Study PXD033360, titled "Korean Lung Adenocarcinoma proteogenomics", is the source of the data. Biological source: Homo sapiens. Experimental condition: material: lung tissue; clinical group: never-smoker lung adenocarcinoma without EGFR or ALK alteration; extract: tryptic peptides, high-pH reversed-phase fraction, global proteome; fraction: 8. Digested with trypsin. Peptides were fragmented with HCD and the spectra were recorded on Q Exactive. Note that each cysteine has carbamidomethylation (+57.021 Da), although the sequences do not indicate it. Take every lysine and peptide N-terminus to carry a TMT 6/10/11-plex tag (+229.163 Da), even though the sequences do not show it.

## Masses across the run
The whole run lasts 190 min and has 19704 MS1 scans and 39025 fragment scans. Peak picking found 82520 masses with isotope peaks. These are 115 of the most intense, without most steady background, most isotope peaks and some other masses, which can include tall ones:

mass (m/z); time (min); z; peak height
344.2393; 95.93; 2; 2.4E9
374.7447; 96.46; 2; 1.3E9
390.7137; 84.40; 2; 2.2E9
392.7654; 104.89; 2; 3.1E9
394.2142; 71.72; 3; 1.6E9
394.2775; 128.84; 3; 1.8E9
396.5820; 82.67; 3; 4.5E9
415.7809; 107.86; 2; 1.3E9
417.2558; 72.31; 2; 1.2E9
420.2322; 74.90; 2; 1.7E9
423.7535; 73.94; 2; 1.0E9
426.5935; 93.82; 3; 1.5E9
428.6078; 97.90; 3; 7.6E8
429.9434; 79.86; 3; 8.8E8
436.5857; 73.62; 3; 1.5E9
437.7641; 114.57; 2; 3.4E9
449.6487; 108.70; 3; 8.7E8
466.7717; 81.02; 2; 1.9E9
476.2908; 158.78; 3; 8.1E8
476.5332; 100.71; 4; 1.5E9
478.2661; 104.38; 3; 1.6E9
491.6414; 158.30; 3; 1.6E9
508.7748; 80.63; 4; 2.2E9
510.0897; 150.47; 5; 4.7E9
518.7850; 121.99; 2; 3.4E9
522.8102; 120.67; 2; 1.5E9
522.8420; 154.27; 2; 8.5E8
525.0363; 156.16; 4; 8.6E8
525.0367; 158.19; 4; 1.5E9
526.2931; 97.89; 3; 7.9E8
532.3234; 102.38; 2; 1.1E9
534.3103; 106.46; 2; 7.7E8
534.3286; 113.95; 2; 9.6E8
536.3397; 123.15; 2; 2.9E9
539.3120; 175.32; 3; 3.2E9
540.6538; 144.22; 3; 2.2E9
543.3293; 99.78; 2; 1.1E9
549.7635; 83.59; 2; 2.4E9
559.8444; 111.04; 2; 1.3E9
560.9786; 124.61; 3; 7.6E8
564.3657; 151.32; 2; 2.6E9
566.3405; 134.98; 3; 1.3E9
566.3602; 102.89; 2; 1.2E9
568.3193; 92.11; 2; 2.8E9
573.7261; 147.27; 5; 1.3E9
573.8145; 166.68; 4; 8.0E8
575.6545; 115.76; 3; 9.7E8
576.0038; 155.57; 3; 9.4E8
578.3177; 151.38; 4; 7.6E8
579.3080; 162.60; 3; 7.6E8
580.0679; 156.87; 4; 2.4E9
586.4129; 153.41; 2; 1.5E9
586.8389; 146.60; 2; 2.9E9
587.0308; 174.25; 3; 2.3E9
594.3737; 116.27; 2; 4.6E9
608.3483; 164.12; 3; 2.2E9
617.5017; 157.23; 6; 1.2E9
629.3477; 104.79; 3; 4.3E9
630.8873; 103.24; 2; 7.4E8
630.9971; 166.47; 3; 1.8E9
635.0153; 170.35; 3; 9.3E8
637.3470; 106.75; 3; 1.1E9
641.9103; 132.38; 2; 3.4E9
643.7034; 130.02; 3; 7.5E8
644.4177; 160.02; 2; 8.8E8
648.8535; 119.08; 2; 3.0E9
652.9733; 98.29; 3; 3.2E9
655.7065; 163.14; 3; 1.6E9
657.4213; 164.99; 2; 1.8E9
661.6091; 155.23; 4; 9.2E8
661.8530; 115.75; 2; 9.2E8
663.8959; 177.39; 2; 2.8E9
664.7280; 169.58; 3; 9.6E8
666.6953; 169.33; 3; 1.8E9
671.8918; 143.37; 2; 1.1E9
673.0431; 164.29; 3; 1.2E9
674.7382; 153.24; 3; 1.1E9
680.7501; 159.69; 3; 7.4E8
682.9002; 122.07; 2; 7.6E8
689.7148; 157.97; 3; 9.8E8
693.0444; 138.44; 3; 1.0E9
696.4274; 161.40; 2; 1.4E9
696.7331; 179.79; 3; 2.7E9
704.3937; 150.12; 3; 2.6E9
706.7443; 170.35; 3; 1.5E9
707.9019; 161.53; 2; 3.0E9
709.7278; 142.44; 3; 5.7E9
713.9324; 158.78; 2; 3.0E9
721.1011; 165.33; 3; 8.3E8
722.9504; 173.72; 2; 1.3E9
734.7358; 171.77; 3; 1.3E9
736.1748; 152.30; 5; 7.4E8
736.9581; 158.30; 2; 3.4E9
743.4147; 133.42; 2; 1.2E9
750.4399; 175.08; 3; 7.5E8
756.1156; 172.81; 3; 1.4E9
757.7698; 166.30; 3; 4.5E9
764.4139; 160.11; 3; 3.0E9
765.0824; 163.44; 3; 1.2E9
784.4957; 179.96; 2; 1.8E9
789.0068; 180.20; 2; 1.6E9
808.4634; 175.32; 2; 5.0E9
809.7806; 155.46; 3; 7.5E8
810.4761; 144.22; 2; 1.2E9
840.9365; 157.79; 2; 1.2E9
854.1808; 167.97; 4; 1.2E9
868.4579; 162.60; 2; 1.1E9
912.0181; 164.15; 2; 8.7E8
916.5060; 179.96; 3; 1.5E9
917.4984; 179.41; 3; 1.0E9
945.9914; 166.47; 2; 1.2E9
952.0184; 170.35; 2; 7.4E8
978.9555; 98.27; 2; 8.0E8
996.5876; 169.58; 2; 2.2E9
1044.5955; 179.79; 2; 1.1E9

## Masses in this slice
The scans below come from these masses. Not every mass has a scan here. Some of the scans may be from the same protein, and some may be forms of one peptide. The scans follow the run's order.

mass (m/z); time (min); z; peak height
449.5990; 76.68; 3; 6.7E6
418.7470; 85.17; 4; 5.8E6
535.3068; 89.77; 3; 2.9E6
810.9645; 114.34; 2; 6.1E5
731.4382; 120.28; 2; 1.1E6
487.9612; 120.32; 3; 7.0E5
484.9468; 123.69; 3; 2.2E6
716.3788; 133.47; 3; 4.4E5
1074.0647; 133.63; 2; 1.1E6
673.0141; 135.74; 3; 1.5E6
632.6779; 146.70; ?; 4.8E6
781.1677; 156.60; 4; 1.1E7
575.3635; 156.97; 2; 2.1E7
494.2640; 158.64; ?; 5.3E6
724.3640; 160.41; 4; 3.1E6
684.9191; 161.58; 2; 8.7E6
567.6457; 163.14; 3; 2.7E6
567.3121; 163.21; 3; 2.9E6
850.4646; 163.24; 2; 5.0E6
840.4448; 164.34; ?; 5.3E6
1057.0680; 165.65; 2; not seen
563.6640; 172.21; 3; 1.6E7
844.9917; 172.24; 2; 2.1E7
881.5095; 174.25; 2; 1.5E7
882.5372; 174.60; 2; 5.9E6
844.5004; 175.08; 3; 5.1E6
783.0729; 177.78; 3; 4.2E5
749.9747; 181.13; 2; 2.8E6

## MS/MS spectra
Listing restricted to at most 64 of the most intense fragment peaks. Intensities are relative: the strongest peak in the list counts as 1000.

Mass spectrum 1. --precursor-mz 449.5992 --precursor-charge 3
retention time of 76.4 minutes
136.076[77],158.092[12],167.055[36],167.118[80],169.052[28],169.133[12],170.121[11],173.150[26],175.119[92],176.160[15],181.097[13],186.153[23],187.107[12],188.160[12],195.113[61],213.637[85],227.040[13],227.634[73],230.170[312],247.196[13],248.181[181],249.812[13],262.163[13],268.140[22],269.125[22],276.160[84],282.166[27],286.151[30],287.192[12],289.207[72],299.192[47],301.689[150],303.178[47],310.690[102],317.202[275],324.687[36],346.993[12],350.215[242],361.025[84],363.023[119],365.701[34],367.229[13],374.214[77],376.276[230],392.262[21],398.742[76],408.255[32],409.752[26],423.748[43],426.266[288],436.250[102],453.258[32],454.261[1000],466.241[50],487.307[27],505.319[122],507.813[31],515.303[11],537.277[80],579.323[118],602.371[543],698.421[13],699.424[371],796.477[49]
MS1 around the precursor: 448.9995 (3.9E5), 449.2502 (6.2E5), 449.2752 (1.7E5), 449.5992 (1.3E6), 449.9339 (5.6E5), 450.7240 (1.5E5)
Sequence: SHPPPPEK, probability 99%
Protein: Negative regulator of P-body association (NBDY, A0A0U1RRE5)
Fragment annotation:
y1: 376.276
y2: 505.319
y3: 602.371
y3^2+: 301.689
y4: 699.424
y4^2+: 350.215
y5: 796.477
y5^2+: 398.742
b1: 317.202
b2: 454.261
b2^2+: 227.634
b3^2+: 276.160
b4^2+: 324.687
y2-18: 487.307
b2-18: 436.250
a1: 289.207
a2: 426.266
int PP-28: 167.118
int PP: 195.113
intact tag: 230.170

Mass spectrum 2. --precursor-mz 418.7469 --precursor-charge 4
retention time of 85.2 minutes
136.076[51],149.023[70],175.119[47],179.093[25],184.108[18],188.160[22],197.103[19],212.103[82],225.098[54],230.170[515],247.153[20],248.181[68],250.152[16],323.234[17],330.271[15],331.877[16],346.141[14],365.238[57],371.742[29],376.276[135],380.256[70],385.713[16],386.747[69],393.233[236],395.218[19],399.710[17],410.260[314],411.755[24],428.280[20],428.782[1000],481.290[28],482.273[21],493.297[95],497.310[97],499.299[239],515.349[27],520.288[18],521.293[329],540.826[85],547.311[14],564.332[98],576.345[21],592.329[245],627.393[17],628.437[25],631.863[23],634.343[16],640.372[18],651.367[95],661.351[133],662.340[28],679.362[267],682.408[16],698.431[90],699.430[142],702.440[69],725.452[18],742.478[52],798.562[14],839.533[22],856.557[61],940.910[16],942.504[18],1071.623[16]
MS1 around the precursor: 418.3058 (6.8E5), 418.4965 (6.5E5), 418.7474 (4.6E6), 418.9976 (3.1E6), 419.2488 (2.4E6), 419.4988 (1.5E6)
Sequence: YQASHPNLRK, probability 99%
Protein: Synaptosomal-associated protein 29 (SNAP29, O95721)
Fragment annotation:
y1: 376.276
y3^2+: 323.234
y4^2+: 380.256
y5: 856.557
y5^2+: 428.782
y6^2+: 497.310
y6^3+: 331.877
y7^2+: 540.826
y8^2+: 576.345
y9^2+: 640.372
b1: 393.233
b2: 521.293
b3: 592.329
b4: 679.362
y2-17: 515.349
y3-17: 628.437
y4-17: 742.478
y4-17^2+: 371.742
y5-17: 839.533
y9-17^2+: 631.863
b4-18: 661.351
b4-17: 662.340
b5-18^2+: 399.710
a1: 365.238
a2: 493.297
a3: 564.332
a4: 651.367
int PN-28: 184.108
int SH-28: 197.103
int PN: 212.103
int SH: 225.098
int PNLR: 481.290
imm Y: 136.076
intact tag: 230.170

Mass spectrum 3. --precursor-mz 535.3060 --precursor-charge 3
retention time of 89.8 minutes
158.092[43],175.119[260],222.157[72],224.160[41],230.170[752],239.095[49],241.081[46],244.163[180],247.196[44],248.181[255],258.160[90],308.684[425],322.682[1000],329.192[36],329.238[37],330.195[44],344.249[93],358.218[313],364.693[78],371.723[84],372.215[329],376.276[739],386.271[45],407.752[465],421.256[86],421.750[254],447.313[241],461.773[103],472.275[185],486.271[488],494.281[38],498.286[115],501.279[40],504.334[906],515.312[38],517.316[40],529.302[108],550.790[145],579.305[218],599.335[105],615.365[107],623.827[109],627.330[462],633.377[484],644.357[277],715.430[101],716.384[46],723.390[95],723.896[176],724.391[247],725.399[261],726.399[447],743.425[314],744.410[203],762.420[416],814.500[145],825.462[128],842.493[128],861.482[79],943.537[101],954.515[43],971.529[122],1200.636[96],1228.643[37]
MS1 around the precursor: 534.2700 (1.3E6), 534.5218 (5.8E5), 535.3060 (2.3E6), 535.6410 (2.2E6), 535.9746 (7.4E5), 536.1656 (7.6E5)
Sequence: REEVVEEGAK, probability 99%
Protein: Microtubule-associated protein 1A (MAP1A, P78559)
Fragment annotation:
y1: 376.276
y2: 447.313
y2^2+: 224.160
y3: 504.334
y4: 633.377
y5: 762.420
y6: 861.482
b1: 386.271
b2: 515.312
b2^2+: 258.160
b3: 644.357
b3^2+: 322.682
b4: 743.425
b4^2+: 372.215
b5: 842.493
b5^2+: 421.750
b6: 971.529
b6^2+: 486.271
b7^2+: 550.790
b8^2+: 579.305
b9: 1228.643
y4-18: 615.365
y5-18: 744.410
y7-17: 943.537
y9-18: 1200.636
b2-17: 498.286
b3-17: 627.330
b4-17: 726.399
b5-17: 825.462
b6-17: 954.515
a4: 715.430
a5: 814.500
prec-18^3+: 529.302
intact tag: 230.170

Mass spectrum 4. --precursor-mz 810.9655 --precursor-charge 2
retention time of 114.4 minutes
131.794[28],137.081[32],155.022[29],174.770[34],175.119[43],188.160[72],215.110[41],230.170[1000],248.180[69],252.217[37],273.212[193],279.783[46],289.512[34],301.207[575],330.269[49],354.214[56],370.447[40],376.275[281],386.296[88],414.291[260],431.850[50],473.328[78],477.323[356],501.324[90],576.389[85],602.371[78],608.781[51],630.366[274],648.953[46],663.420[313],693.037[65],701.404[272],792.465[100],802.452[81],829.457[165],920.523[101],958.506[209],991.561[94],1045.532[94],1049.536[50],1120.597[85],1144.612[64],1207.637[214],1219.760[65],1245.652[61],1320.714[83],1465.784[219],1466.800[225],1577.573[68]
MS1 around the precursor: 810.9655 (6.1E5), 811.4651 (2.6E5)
Sequence: AISEAQESVTK, probability 99%
Protein: Zinc finger CCCH domain-containing protein 14 (ZC3H14, Q6PJT7)
Fragment annotation:
y1: 376.275
y2: 477.323
y3: 576.389
y4: 663.420
y5: 792.465
y6: 920.523
y7: 991.561
y8: 1120.597
y9: 1207.637
y10: 1320.714
b1: 301.207
b2: 414.291
b3: 501.324
b4: 630.366
b5: 701.404
b6: 829.457
b7: 958.506
b8: 1045.532
b9: 1144.612
b10: 1245.652
a1: 273.212
a2: 386.296
a3: 473.328
a4: 602.371
prec-17^2+: 802.452
intact tag: 230.170

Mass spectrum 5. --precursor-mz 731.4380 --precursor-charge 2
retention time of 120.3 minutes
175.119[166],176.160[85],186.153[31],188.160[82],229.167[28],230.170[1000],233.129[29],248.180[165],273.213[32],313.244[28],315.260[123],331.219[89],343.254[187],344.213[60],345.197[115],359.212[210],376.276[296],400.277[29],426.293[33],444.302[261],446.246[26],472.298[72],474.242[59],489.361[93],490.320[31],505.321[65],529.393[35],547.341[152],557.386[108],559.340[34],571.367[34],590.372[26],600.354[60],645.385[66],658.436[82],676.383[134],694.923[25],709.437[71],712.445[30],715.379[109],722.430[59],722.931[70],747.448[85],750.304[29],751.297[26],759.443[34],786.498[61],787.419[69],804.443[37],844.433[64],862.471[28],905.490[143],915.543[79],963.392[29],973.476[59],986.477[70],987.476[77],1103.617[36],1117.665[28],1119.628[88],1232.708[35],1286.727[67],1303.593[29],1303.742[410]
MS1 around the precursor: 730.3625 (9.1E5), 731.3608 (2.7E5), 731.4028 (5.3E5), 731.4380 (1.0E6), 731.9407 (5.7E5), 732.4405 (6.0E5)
Sequence: LTITQEGNK, probability 99%
Protein: Fatty acid-binding protein, intestinal (FABP2, P12104)
Fragment annotation:
y1: 376.276
y2: 490.320
y3: 547.341
y4: 676.383
y5: 804.443
y6: 905.490
y8: 1119.628
b1: 343.254
b2: 444.302
b3: 557.386
b4: 658.436
b5: 786.498
b6: 915.543
y5-17: 787.419
b2-18: 426.293
a1: 315.260
a3: 529.393
prec-18^2+: 722.430
prec-17^2+: 722.931
intact tag: 230.170

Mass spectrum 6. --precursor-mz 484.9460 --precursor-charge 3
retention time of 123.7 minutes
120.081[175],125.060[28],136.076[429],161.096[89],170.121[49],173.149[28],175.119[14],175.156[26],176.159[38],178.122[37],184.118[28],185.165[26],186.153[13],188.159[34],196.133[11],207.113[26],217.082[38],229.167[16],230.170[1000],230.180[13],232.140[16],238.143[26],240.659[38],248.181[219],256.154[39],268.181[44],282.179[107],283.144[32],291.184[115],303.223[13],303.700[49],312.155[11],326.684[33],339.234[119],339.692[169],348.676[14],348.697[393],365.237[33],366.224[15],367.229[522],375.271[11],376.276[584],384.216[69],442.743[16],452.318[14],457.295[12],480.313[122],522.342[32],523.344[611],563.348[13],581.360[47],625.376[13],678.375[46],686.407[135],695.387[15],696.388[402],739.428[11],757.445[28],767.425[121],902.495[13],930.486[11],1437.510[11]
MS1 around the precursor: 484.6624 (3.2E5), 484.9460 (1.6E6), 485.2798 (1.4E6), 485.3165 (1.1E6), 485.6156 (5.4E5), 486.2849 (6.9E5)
Sequence: HLTDAYFK, probability 99%
Protein: Large ribosomal subunit protein eL6 (RPL6, Q02878)
Fragment annotation:
y1: 376.276
y2: 523.344
y3: 686.407
y4: 757.445
b1: 367.229
b1^2+: 184.118
b2: 480.313
b2^2+: 240.659
b3: 581.360
b3^2+: 291.184
b4: 696.388
b4^2+: 348.697
b5: 767.425
b5^2+: 384.216
b6: 930.486
b3-18: 563.348
b3-18^2+: 282.179
b4-18: 678.375
b4-18^2+: 339.692
a1: 339.234
a2: 452.318
a5: 739.428
a6: 902.495
int TD: 217.082
imm F: 120.081
imm Y: 136.076
intact tag: 230.170

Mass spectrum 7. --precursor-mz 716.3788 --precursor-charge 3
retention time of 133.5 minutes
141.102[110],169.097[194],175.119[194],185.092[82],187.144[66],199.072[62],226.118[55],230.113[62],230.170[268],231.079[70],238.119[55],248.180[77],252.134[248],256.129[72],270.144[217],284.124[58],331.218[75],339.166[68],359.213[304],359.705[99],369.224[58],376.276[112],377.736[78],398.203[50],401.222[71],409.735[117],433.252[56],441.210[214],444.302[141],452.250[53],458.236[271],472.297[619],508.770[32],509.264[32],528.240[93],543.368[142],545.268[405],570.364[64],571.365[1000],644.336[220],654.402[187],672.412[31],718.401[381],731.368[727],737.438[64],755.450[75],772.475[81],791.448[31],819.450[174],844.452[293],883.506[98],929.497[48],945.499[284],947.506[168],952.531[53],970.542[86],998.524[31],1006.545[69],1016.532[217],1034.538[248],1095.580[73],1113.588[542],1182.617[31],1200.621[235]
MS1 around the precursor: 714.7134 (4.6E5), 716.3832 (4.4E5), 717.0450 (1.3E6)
Sequence: EIVM(+15.99)TQSPATLSVSPGER, probability 99%
Protein: Immunoglobulin kappa variable 3D-15 (IGKV3D-15, A0A087WSY6) (or a close relative)
Fragment annotation:
y1: 175.119
y4: 458.236
y5: 545.268
y6: 644.336
y7: 731.368
y8: 844.452
y9: 945.499
y10: 1016.532
y10^2+: 508.770
y11: 1113.588
y12: 1200.621
b1: 359.213
b2: 472.297
b3: 571.365
b4: 718.401
b5: 819.450
b6: 947.506
b7: 1034.538
y4-17: 441.210
y5-17: 528.240
y10-18: 998.524
y11-18: 1095.580
y12-18: 1182.617
b4-64: 654.402
b5-64: 755.450
b6-64: 883.506
b6-18: 929.497
b7-64: 970.542
a1: 331.218
a2: 444.302
a3: 543.368
a5: 791.448
a7: 1006.545
int PA-28: 141.102
int PA: 169.097
int SP: 185.092
int TQ: 230.113
int SPA-18: 238.119
int PAT-18: 252.134
int SPA: 256.129
int PAT: 270.144
int PGE: 284.124
intact tag: 230.170

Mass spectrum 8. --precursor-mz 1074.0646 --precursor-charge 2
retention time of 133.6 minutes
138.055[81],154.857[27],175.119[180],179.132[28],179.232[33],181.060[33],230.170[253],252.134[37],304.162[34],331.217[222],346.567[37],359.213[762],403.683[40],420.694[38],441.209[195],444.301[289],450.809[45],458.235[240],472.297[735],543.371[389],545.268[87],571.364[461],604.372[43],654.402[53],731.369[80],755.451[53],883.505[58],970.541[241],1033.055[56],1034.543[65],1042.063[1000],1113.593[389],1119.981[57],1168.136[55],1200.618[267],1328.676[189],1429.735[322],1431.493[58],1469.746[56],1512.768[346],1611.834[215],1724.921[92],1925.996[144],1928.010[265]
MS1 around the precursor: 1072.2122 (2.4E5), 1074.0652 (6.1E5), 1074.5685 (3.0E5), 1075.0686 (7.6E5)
The same neutral mass as scan 7, at another charge and at about the same time. Recurring here: that scan's b3, b7, y1, y4, y5, y7, y11 and y12.
Sequence: EIVM(+15.99)TQSPATLSVSPGER, probability 99%
Protein: Immunoglobulin kappa variable 3D-15 (IGKV3D-15, A0A087WSY6) (or a close relative)
Fragment annotation:
y1: 175.119
y2: 304.162
y4: 458.235
y5: 545.268
y7: 731.369
y11: 1113.593
y12: 1200.618
y13: 1328.676
y14: 1429.735
b1: 359.213
b2: 472.297
b3: 571.364
b7: 1034.543
y4-17: 441.209
y15-64: 1512.768
y16-64: 1611.834
y17-64: 1724.921
b4-64: 654.402
b5-64: 755.451
b6-64: 883.505
b7-64: 970.541
a1: 331.217
a2: 444.301
a3: 543.371
prec-64^2+: 1042.063
intact tag: 230.170

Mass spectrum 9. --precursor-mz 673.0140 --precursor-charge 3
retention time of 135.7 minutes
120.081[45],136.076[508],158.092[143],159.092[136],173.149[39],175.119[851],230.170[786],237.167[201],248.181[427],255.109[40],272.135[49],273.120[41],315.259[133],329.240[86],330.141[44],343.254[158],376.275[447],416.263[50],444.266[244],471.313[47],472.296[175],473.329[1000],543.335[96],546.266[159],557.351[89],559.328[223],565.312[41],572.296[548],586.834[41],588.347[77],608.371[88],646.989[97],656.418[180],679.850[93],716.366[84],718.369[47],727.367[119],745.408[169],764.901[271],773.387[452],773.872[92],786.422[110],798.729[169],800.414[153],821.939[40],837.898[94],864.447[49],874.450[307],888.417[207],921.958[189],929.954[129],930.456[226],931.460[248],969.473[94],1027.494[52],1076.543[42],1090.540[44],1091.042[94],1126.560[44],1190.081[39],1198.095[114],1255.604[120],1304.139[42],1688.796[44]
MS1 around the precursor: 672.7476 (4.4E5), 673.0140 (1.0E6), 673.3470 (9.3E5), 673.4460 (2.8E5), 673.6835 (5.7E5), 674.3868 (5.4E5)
Sequence: LESWEVRDGGLGAAGDR, probability 99%
Protein: Docking protein 3 (DOK3, Q7L591)
Fragment annotation:
y1: 175.119
y6: 546.266
y8: 716.366
y9: 773.387
y10: 888.417
y12^2+: 572.296
y16^2+: 837.898
b1: 343.254
b2: 472.296
b3: 559.328
b4: 745.408
b5: 874.450
b7^2+: 565.312
b10^2+: 679.850
b12^2+: 764.901
b13^2+: 800.414
b15^2+: 864.447
b16^2+: 921.958
y1-17: 158.092
y2-18: 272.135
y2-17: 273.120
y3-17: 330.141
y11-17: 1027.494
y12-17: 1126.560
y13-17: 1255.604
a1: 315.259
imm W: 159.092
intact tag: 230.170

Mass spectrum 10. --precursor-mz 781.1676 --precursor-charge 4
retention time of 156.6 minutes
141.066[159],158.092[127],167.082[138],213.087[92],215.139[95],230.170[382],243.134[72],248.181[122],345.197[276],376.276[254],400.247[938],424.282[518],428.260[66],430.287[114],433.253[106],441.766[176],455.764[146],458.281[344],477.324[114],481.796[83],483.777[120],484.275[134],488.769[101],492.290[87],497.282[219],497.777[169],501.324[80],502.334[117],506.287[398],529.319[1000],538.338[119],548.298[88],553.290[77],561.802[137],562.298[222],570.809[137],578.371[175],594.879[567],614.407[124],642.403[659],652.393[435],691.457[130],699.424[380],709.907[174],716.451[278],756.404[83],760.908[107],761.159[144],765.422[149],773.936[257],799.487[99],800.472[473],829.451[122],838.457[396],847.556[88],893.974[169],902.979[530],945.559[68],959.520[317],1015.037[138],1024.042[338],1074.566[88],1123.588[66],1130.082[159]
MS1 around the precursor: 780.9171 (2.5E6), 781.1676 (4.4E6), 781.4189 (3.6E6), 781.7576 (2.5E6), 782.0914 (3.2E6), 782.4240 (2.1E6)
Sequence: DIALGM(+15.99)QTEIEEQDDILDRLTTK, probability 99%
Protein: Synaptosomal-associated protein 29 (SNAP29, O95721)
Fragment annotation:
y1: 376.276
y2: 477.324
y3: 578.371
y4: 691.457
y5: 847.556
y5^2+: 424.282
y6^2+: 481.796
y7^2+: 538.338
y8^2+: 594.879
y9^2+: 652.393
y10^2+: 709.907
y11^2+: 773.936
y12^2+: 838.457
y13^2+: 902.979
y14^2+: 959.520
y15^2+: 1024.042
y16^2+: 1074.566
b1: 345.197
b2: 458.281
b3: 529.319
b4: 642.403
b5: 699.424
y6-17: 945.559
y11-17^2+: 765.422
y12-18^2+: 829.451
y13-18^2+: 893.974
y15-18^2+: 1015.037
y17-17^2+: 1130.082
a2: 430.287
a3: 501.324
a4: 614.407
int LT: 215.139
int EI: 243.134
intact tag: 230.170

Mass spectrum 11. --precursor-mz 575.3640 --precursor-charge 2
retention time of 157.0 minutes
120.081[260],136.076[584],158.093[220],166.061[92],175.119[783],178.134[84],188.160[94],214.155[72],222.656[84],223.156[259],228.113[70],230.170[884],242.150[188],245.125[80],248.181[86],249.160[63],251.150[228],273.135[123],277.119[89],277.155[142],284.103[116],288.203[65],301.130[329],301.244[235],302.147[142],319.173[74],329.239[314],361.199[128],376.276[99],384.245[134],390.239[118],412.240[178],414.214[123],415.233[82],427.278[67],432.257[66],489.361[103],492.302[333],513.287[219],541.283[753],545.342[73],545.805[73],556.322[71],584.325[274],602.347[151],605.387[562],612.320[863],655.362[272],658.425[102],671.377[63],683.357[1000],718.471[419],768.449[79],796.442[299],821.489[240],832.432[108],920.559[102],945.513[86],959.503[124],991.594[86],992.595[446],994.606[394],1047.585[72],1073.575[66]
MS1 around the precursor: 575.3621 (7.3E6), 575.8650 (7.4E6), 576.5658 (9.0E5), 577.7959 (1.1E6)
Sequence: VYLLIGSR, probability 99%
Protein: Olfactomedin-like protein 1 (OLFML1, Q6UWY5)
Fragment annotation:
y1: 175.119
y3: 319.173
y4: 432.257
y5: 545.342
y6: 658.425
y7: 821.489
b1: 329.239
b2: 492.302
b3: 605.387
b4: 718.471
y1-17: 158.093
y2-17: 245.125
y3-17: 302.147
y4-17: 415.233
a1: 301.244
int YLL: 390.239
imm Y: 136.076
intact tag: 230.170

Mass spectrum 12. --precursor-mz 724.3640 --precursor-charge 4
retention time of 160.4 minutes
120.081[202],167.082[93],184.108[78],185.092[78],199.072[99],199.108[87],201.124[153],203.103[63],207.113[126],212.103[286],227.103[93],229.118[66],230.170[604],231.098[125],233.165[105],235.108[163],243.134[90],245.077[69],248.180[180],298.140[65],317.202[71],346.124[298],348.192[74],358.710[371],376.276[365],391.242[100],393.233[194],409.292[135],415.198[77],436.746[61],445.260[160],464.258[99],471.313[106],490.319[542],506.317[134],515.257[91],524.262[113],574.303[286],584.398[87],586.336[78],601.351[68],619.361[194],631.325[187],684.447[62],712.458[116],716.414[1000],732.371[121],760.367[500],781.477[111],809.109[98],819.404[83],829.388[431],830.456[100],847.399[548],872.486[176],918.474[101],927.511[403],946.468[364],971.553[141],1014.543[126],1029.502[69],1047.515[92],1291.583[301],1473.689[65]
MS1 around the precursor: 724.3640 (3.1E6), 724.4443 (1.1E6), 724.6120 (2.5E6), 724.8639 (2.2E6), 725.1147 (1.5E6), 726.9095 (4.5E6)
Sequence: SQEGESVTEDISFLESPNPENK, probability 99%
Protein: Protein sel-1 homolog 1 (SEL1L, Q9UBV2)
Fragment annotation:
y1: 376.276
y2: 490.319
y3: 619.361
y4: 716.414
y4^2+: 358.710
y5: 830.456
y6: 927.511
y6^2+: 464.258
y7: 1014.543
b1: 317.202
b2: 445.260
b3: 574.303
b4: 631.325
b5: 760.367
b6: 847.399
b7: 946.468
b8: 1047.515
b10: 1291.583
y3-18: 601.351
b6-18: 829.388
b8-18: 1029.502
b12-18: 1473.689
a5: 732.371
a6: 819.404
a7: 918.474
int SP-18: 167.082
int PN-28: 184.108
int SP: 185.092
int PE-28: 199.108
int VT: 201.124
int TE-28: 203.103
int SF-28: 207.113
int PN: 212.103
int PE: 227.103
int DI: 229.118
int TE: 231.098
int SF: 235.108
int LE: 243.134
int ED: 245.077
int TED: 346.124
int ISF: 348.192
imm F: 120.081
intact tag: 230.170

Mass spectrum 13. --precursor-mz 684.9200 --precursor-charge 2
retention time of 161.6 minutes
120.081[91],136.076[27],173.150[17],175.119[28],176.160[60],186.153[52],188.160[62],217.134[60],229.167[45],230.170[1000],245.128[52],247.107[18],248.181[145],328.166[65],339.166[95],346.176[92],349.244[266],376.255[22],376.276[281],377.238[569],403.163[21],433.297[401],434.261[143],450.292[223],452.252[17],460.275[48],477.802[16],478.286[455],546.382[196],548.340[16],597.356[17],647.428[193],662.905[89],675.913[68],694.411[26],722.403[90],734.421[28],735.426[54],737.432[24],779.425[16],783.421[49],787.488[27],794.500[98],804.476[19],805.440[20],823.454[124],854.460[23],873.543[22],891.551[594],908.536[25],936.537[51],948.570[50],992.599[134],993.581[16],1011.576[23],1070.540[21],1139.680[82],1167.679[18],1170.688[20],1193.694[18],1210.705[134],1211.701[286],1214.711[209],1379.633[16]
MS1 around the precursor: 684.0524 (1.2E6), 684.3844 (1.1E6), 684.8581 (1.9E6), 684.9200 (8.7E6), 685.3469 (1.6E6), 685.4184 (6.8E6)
Sequence: FTPFTLGK, probability 99%
Protein: Ephrin-A1 (EFNA1, P20827)
Fragment annotation:
y1: 376.276
y2: 433.297
y3: 546.382
y4: 647.428
y5: 794.500
y6: 891.551
y7: 992.599
b1: 377.238
b2: 478.286
b4: 722.403
b5: 823.454
b6: 936.537
y6-18: 873.543
b2-18: 460.275
b5-18: 805.440
a1: 349.244
a2: 450.292
a4: 694.411
prec-18^2+: 675.913
int PF-28: 217.134
int PF: 245.128
int TPF-18: 328.166
int TPF: 346.176
imm F: 120.081
intact tag: 230.170

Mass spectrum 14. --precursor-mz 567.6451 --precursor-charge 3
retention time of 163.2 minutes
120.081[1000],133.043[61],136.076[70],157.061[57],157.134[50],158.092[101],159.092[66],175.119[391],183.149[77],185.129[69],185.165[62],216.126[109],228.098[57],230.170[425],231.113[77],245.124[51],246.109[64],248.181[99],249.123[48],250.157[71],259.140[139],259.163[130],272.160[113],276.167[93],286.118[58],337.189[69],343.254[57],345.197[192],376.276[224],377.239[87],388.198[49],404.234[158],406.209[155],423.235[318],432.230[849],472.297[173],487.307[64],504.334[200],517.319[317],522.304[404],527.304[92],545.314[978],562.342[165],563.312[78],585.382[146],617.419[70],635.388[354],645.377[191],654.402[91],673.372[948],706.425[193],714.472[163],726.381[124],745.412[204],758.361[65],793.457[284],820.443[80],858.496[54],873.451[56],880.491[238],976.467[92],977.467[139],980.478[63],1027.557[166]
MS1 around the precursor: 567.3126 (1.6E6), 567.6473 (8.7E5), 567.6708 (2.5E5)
Sequence: DSIQFSSALVFTR isolated at M+1, probability 99%
Protein: Glycosylated lysosomal membrane protein (GLMP, Q8WWB7)
Fragment annotation:
y1: 175.119
y2: 276.167
y3: 423.235
y4: 522.304
y5: 635.388
y6: 706.425
y7: 793.457
y8: 880.491
y9: 1027.557
b1: 345.197
b2: 432.230
b3: 545.314
b4: 673.372
b5: 820.443
y1-17: 158.092
y2-17: 259.140
y3-17: 406.209
b3-18: 527.304
a2: 404.234
a3: 517.319
a4: 645.377
int AL-28: 157.134
int AL: 185.129
int SSA-18: 228.098
int FT-18: 231.113
int SSA: 246.109
int FT: 249.123
int SAL: 272.160
imm F: 120.081
intact tag: 230.170

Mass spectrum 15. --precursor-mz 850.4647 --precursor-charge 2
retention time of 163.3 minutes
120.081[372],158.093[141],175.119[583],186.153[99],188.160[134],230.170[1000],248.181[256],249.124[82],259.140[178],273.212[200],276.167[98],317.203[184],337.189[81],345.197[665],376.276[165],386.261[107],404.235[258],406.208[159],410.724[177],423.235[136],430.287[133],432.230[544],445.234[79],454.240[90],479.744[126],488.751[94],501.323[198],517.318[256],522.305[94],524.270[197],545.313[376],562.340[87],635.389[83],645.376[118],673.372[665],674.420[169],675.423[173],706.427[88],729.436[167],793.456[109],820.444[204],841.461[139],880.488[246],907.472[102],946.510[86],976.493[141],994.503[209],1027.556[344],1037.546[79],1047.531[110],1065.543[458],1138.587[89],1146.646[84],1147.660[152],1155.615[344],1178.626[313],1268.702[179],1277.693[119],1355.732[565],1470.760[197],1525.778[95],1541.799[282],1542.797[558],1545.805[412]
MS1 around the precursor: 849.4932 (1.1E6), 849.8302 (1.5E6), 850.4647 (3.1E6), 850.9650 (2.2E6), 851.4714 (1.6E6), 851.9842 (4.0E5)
Sequence: DSIQFSSALVFTR, probability 99%
Protein: Glycosylated lysosomal membrane protein (GLMP, Q8WWB7)
Fragment annotation:
y1: 175.119
y2: 276.167
y3: 423.235
y4: 522.305
y5: 635.389
y6: 706.427
y7: 793.456
y8: 880.488
y9: 1027.556
y10: 1155.615
y11: 1268.702
y12: 1355.732
b1: 345.197
b2: 432.230
b3: 545.313
b4: 673.372
b5: 820.444
b6: 907.472
b7: 994.503
b8: 1065.543
b9: 1178.626
b10: 1277.693
y1-17: 158.093
y2-17: 259.140
y3-17: 406.208
y10-17: 1138.587
b7-18: 976.493
b8-18: 1047.531
a1: 317.203
a2: 404.235
a3: 517.318
a4: 645.376
a8: 1037.546
prec-18^2+: 841.461
int FT: 249.124
imm F: 120.081
intact tag: 230.170

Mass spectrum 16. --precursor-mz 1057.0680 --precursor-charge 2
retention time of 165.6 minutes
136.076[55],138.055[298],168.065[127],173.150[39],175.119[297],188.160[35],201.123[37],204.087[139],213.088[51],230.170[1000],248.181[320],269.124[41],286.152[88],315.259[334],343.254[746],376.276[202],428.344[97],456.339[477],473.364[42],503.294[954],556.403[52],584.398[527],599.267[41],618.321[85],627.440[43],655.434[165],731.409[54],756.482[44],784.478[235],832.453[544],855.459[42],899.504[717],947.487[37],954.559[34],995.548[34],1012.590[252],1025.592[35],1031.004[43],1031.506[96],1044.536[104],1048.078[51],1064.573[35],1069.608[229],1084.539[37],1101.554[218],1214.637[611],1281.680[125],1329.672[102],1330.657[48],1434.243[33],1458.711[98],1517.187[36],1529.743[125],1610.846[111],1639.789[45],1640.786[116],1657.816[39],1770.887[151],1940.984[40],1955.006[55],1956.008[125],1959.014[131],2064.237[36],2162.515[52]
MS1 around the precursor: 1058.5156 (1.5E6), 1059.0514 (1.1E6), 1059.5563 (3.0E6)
Sequence: LLQAEDLGPDTLDSLQR, probability 99%
Protein: AP-5 complex subunit zeta-1 (AP5Z1, O43299)
Fragment annotation:
y1: 175.119
y4: 503.294
y5: 618.321
y6: 731.409
y7: 832.453
y8: 947.487
y9: 1044.536
y10: 1101.554
y11: 1214.637
y12: 1329.672
y13: 1458.711
y14: 1529.743
y15: 1657.816
y16: 1770.887
b1: 343.254
b2: 456.339
b3: 584.398
b4: 655.434
b5: 784.478
b6: 899.504
b7: 1012.590
b8: 1069.608
b10: 1281.680
b13: 1610.846
y2-17: 286.152
y15-18: 1639.789
y15-17: 1640.786
a1: 315.259
a2: 428.344
a3: 556.403
a4: 627.440
a5: 756.482
int SL: 201.123
int PD: 213.088
intact tag: 230.170

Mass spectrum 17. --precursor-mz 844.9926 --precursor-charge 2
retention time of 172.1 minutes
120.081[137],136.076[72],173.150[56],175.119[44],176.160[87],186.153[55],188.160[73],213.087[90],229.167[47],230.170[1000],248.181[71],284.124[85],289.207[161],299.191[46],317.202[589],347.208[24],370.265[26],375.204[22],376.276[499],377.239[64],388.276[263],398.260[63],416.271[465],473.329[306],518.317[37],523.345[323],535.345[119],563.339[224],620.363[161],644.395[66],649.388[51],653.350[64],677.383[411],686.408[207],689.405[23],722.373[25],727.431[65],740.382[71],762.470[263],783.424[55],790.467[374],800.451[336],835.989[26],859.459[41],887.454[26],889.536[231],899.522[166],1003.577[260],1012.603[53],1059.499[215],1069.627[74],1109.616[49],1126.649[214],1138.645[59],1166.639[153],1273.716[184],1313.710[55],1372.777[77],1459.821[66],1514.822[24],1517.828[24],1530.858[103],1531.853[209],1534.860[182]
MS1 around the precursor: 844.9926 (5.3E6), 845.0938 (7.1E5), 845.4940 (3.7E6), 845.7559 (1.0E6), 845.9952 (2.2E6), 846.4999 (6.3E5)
Sequence: SVFGGLVNYFK, probability 99%
Protein: Synaptosomal-associated protein 29 (SNAP29, O95721)
Fragment annotation:
y1: 376.276
y2: 523.345
y3: 686.408
y4: 800.451
y5: 899.522
y6: 1012.603
y7: 1069.627
y8: 1126.649
y9: 1273.716
y10: 1372.777
b1: 317.202
b2: 416.271
b3: 563.339
b4: 620.363
b5: 677.383
b6: 790.467
b7: 889.536
b8: 1003.577
b9: 1166.639
b10: 1313.710
y4-17: 783.424
y8-17: 1109.616
b2-18: 398.260
a1: 289.207
a2: 388.276
a3: 535.345
a5: 649.388
a6: 762.470
a9: 1138.645
prec-18^2+: 835.989
int FGGL: 375.204
imm F: 120.081
imm Y: 136.076
intact tag: 230.170

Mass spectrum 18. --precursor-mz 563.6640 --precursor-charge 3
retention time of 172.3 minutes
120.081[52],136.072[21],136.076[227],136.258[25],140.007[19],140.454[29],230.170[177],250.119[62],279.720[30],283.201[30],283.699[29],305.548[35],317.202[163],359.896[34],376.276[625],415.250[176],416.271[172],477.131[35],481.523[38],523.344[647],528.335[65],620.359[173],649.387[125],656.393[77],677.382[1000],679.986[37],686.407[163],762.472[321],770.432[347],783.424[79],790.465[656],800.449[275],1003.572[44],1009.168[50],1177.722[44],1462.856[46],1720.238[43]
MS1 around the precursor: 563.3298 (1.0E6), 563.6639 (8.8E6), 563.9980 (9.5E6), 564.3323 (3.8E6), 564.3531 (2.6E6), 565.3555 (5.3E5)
The same neutral mass as scan 17, at another charge and at about the same time. Recurring here: that scan's b4, b5, b6, b8, y1, y2, y3 and y4.
Sequence: SVFGGLVNYFK, probability 99%
Protein: Synaptosomal-associated protein 29 (SNAP29, O95721)
Fragment annotation:
y1: 376.276
y2: 523.344
y3: 686.407
y4: 800.449
b1: 317.202
b2: 416.271
b4: 620.359
b5: 677.382
b6: 790.465
b8: 1003.572
y4-17: 783.424
a5: 649.387
a6: 762.472
imm F: 120.081
imm Y: 136.076
intact tag: 230.170

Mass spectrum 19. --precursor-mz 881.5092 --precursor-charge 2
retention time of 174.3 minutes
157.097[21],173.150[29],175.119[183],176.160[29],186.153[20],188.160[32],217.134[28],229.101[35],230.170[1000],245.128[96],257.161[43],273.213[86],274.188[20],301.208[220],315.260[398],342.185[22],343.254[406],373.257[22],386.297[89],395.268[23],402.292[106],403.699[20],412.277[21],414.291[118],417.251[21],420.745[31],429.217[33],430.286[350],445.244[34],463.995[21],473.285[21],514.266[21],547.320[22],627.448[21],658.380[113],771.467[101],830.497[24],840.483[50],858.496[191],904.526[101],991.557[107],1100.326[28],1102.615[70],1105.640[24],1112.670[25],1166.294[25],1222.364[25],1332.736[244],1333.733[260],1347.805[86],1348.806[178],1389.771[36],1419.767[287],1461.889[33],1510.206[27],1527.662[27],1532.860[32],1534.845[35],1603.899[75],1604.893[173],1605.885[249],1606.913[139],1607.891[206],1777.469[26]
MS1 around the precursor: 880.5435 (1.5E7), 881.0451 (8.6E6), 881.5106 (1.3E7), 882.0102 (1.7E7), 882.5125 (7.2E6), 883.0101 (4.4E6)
Sequence: ISPMLSPFISSVVR, probability 99%
Protein: BRISC and BRCA1-A complex member 2 (BABAM2, Q9NXR7)
Fragment annotation:
y1: 175.119
y2: 274.188
y3: 373.257
y5: 547.320
y8: 904.526
y9: 991.557
y12: 1332.736
y13: 1419.767
b1: 343.254
b2: 430.286
b4: 658.380
b5: 771.467
b6: 858.496
b8: 1102.615
b11: 1389.771
y2-17: 257.161
b2-18: 412.277
b6-18: 840.483
a1: 315.260
a2: 402.292
a6: 830.497
int PF-28: 217.134
int PM: 229.101
int PF: 245.128
int PML: 342.185
int SPML: 429.217
int LSPF: 445.244
intact tag: 230.170
y12 isotope: 1333.733

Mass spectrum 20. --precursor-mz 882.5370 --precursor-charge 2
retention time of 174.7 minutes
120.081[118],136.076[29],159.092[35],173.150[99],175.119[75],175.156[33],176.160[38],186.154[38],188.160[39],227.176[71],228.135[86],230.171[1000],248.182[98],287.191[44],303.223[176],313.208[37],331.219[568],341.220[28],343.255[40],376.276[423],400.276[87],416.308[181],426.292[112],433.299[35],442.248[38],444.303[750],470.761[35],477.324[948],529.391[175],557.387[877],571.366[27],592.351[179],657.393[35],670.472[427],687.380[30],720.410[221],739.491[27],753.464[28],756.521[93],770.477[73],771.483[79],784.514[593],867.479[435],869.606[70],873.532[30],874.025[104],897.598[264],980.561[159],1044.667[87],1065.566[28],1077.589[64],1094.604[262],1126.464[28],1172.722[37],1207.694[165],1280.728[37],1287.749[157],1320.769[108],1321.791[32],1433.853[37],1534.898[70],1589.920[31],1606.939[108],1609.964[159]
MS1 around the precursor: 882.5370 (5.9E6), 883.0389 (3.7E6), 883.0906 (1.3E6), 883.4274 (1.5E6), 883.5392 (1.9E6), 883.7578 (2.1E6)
Sequence: TLLLNIFQDTK, probability 99%
Protein: ERO1-like protein beta (ERO1B, Q86YB8)
Fragment annotation:
y1: 376.276
y2: 477.324
y3: 592.351
y4: 720.410
y5: 867.479
y6: 980.561
y7: 1094.604
y8: 1207.694
y9: 1320.769
y10: 1433.853
b1: 331.219
b2: 444.303
b3: 557.387
b4: 670.472
b5: 784.514
b6: 897.598
b7: 1044.667
b8: 1172.722
b9: 1287.749
y7-17: 1077.589
b2-18: 426.292
a1: 303.223
a2: 416.308
a3: 529.391
a5: 756.521
a6: 869.606
prec-18^2+: 873.532
prec-17^2+: 874.025
int LL: 227.176
int LN: 228.135
int LLN: 341.220
imm F: 120.081
intact tag: 230.171

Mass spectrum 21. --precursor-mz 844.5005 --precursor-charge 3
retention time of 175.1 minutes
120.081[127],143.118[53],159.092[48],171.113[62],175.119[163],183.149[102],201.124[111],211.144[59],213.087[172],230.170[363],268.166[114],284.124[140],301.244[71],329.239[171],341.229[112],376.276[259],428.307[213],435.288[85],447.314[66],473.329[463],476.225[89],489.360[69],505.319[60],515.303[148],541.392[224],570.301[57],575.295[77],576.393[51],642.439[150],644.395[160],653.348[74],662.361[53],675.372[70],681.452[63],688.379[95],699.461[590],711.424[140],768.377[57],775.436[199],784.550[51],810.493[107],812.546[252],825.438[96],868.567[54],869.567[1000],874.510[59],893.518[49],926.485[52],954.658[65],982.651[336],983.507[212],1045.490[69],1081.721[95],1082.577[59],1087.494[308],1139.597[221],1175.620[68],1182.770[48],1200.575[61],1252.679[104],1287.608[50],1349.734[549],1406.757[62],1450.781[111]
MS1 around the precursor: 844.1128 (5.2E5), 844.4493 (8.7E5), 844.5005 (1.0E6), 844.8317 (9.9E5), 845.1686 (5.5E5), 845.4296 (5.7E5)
Sequence: VVITGIGLVTPLGVGTHLVWDR, probability 99%
Protein: 3-oxoacyl-[acyl-carrier-protein] synthase, mitochondrial (OXSM, Q9NWU1)
Fragment annotation:
y1: 175.119
y3: 476.225
y4: 575.295
y5: 688.379
y6: 825.438
y7: 926.485
y8: 983.507
y9: 1082.577
y10: 1139.597
y10^2+: 570.301
y11: 1252.679
y12: 1349.734
y12^2+: 675.372
y13: 1450.781
y14^2+: 775.436
b1: 329.239
b2: 428.307
b3: 541.392
b4: 642.439
b5: 699.461
b6: 812.546
b7: 869.567
b8: 982.651
b9: 1081.721
b10: 1182.770
b5-18: 681.452
a1: 301.244
a6: 784.550
a8: 954.658
int GI-28: 143.118
int GI: 171.113
int PL-28: 183.149
int VT: 201.124
int PL: 211.144
int PLG: 268.166
imm W: 159.092
intact tag: 230.170

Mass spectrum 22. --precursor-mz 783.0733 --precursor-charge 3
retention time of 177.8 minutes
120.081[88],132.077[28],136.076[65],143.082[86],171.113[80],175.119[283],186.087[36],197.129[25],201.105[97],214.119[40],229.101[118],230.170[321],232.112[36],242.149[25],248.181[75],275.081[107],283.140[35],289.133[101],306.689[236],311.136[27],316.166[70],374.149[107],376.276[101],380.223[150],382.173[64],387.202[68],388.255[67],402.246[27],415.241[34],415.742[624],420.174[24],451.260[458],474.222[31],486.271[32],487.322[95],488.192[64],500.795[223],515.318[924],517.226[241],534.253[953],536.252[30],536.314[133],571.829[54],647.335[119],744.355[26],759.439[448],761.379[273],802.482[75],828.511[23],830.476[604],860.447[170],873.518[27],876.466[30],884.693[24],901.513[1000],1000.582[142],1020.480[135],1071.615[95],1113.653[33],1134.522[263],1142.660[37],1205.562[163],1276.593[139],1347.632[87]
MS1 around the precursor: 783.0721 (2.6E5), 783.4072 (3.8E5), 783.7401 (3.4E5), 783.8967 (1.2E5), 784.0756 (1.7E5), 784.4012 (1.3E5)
Sequence: WVPFAAVAAANCVNIPMMR, probability 99%
Protein: Sideroflexin-2 (SFXN2, Q96NB2)
Fragment annotation:
y1: 175.119
y4: 534.253
y5: 647.335
y6: 761.379
y7: 860.447
y8: 1020.480
y9: 1134.522
y10: 1205.562
y11: 1276.593
y12: 1347.632
b2: 515.318
b4: 759.439
b5: 830.476
b6: 901.513
b7: 1000.582
b8: 1071.615
b9: 1142.660
y2-17: 289.133
y3-17: 420.174
y4-17: 517.226
y6-17: 744.355
a1: 388.255
a2: 487.322
a5: 802.482
a6: 873.518
int AA: 143.082
int AV: 171.113
int AN: 186.087
int VP: 197.129
int PM-28: 201.105
int VN: 214.119
int PM: 229.101
int AAV: 242.149
int NC: 275.081
int PFA: 316.166
int NCV: 374.149
int PFAA: 387.202
int PFAAV: 486.271
int NCVN: 488.192
imm F: 120.081
intact tag: 230.170

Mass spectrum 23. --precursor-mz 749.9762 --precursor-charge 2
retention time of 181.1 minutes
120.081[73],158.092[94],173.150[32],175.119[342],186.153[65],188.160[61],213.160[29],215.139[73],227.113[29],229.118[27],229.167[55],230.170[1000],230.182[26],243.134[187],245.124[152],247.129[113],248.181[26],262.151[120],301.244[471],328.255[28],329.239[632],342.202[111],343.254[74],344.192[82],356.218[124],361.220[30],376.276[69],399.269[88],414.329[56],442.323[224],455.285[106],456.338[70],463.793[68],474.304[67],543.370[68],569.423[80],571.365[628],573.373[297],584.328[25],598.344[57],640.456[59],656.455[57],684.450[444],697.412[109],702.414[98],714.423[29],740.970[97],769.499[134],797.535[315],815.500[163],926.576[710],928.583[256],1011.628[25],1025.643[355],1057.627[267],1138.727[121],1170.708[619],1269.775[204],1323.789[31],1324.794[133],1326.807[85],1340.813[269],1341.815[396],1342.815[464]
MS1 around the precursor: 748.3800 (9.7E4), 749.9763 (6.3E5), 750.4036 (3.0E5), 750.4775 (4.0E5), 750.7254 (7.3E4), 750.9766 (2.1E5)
Sequence: VLEILEVLVSR, probability 99%
Protein: RILP-like protein 1 (RILPL1, Q5EBL4)
Fragment annotation:
y1: 175.119
y2: 262.151
y3: 361.220
y4: 474.304
y5: 573.373
y6: 702.414
y7: 815.500
y8: 928.583
y9: 1057.627
y10: 1170.708
b1: 329.239
b2: 442.323
b3: 571.365
b4: 684.450
b5: 797.535
b6: 926.576
b7: 1025.643
b8: 1138.727
y1-17: 158.092
y2-17: 245.124
y3-17: 344.192
a1: 301.244
a2: 414.329
a3: 543.370
a4: 656.455
prec-18^2+: 740.970
int VL: 213.160
int LE-28: 215.139
int EV: 229.118
int LE: 243.134
int LEV: 342.202
int LEI: 356.218
int ILEV: 455.285
intact tag: 230.170

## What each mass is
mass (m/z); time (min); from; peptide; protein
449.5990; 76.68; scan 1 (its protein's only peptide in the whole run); SHPPPPEK; NBDY (rests on one peptide)
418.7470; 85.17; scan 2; YQASHPNLRK; SNAP29
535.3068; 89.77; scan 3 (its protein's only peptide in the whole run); REEVVEEGAK; MAP1A (rests on one peptide)
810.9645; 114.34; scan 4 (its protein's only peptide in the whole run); AISEAQESVTK; ZC3H14 (rests on one peptide)
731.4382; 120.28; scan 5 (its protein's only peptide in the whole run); LTITQEGNK; FABP2 (rests on one peptide)
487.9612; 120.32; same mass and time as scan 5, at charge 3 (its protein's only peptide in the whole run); LTITQEGNK; FABP2 (rests on one peptide)
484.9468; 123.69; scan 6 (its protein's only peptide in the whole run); HLTDAYFK; RPL6 (rests on one peptide)
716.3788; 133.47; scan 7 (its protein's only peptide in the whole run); EIVM(+15.99)TQSPATLSVSPGER; IGKV3D-15 (or a close relative) (rests on one peptide)
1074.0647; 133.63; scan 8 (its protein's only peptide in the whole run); EIVM(+15.99)TQSPATLSVSPGER; IGKV3D-15 (or a close relative) (rests on one peptide)
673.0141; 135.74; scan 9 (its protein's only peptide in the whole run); LESWEVRDGGLGAAGDR; DOK3 (rests on one peptide)
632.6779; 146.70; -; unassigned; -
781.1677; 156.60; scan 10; DIALGM(+15.99)QTEIEEQDDILDRLTTK; SNAP29
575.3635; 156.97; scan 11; VYLLIGSR; OLFML1
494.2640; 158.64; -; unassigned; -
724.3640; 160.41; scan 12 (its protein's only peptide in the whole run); SQEGESVTEDISFLESPNPENK; SEL1L (rests on one peptide)
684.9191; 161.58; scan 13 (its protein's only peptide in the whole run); FTPFTLGK; EFNA1 (rests on one peptide)
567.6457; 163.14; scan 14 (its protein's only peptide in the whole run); DSIQFSSALVFTR isolated at M+1; GLMP (rests on one peptide)
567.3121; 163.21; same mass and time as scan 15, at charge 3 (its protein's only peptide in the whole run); DSIQFSSALVFTR; GLMP (rests on one peptide)
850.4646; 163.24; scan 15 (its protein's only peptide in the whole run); DSIQFSSALVFTR; GLMP (rests on one peptide)
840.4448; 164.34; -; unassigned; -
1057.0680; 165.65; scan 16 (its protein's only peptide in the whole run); LLQAEDLGPDTLDSLQR; AP5Z1 (rests on one peptide)
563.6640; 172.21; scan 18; SVFGGLVNYFK; SNAP29
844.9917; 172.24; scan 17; SVFGGLVNYFK; SNAP29
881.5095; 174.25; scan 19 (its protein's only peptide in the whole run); ISPMLSPFISSVVR; BABAM2 (rests on one peptide)
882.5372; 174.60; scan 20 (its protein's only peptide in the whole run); TLLLNIFQDTK; ERO1B (rests on one peptide)
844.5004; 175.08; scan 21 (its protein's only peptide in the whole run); VVITGIGLVTPLGVGTHLVWDR; OXSM (rests on one peptide)
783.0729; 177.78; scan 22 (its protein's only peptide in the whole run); WVPFAAVAAANCVNIPMMR; SFXN2 (rests on one peptide)
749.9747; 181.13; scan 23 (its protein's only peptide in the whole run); VLEILEVLVSR; RILPL1 (rests on one peptide)

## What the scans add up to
- Scans 2, 10, 17 and 18: 3 peptides of Synaptosomal-associated protein 29 (SNAP29, O95721). These scans cover residues 114-124, 160-169 and 218-240 of its 258 residues.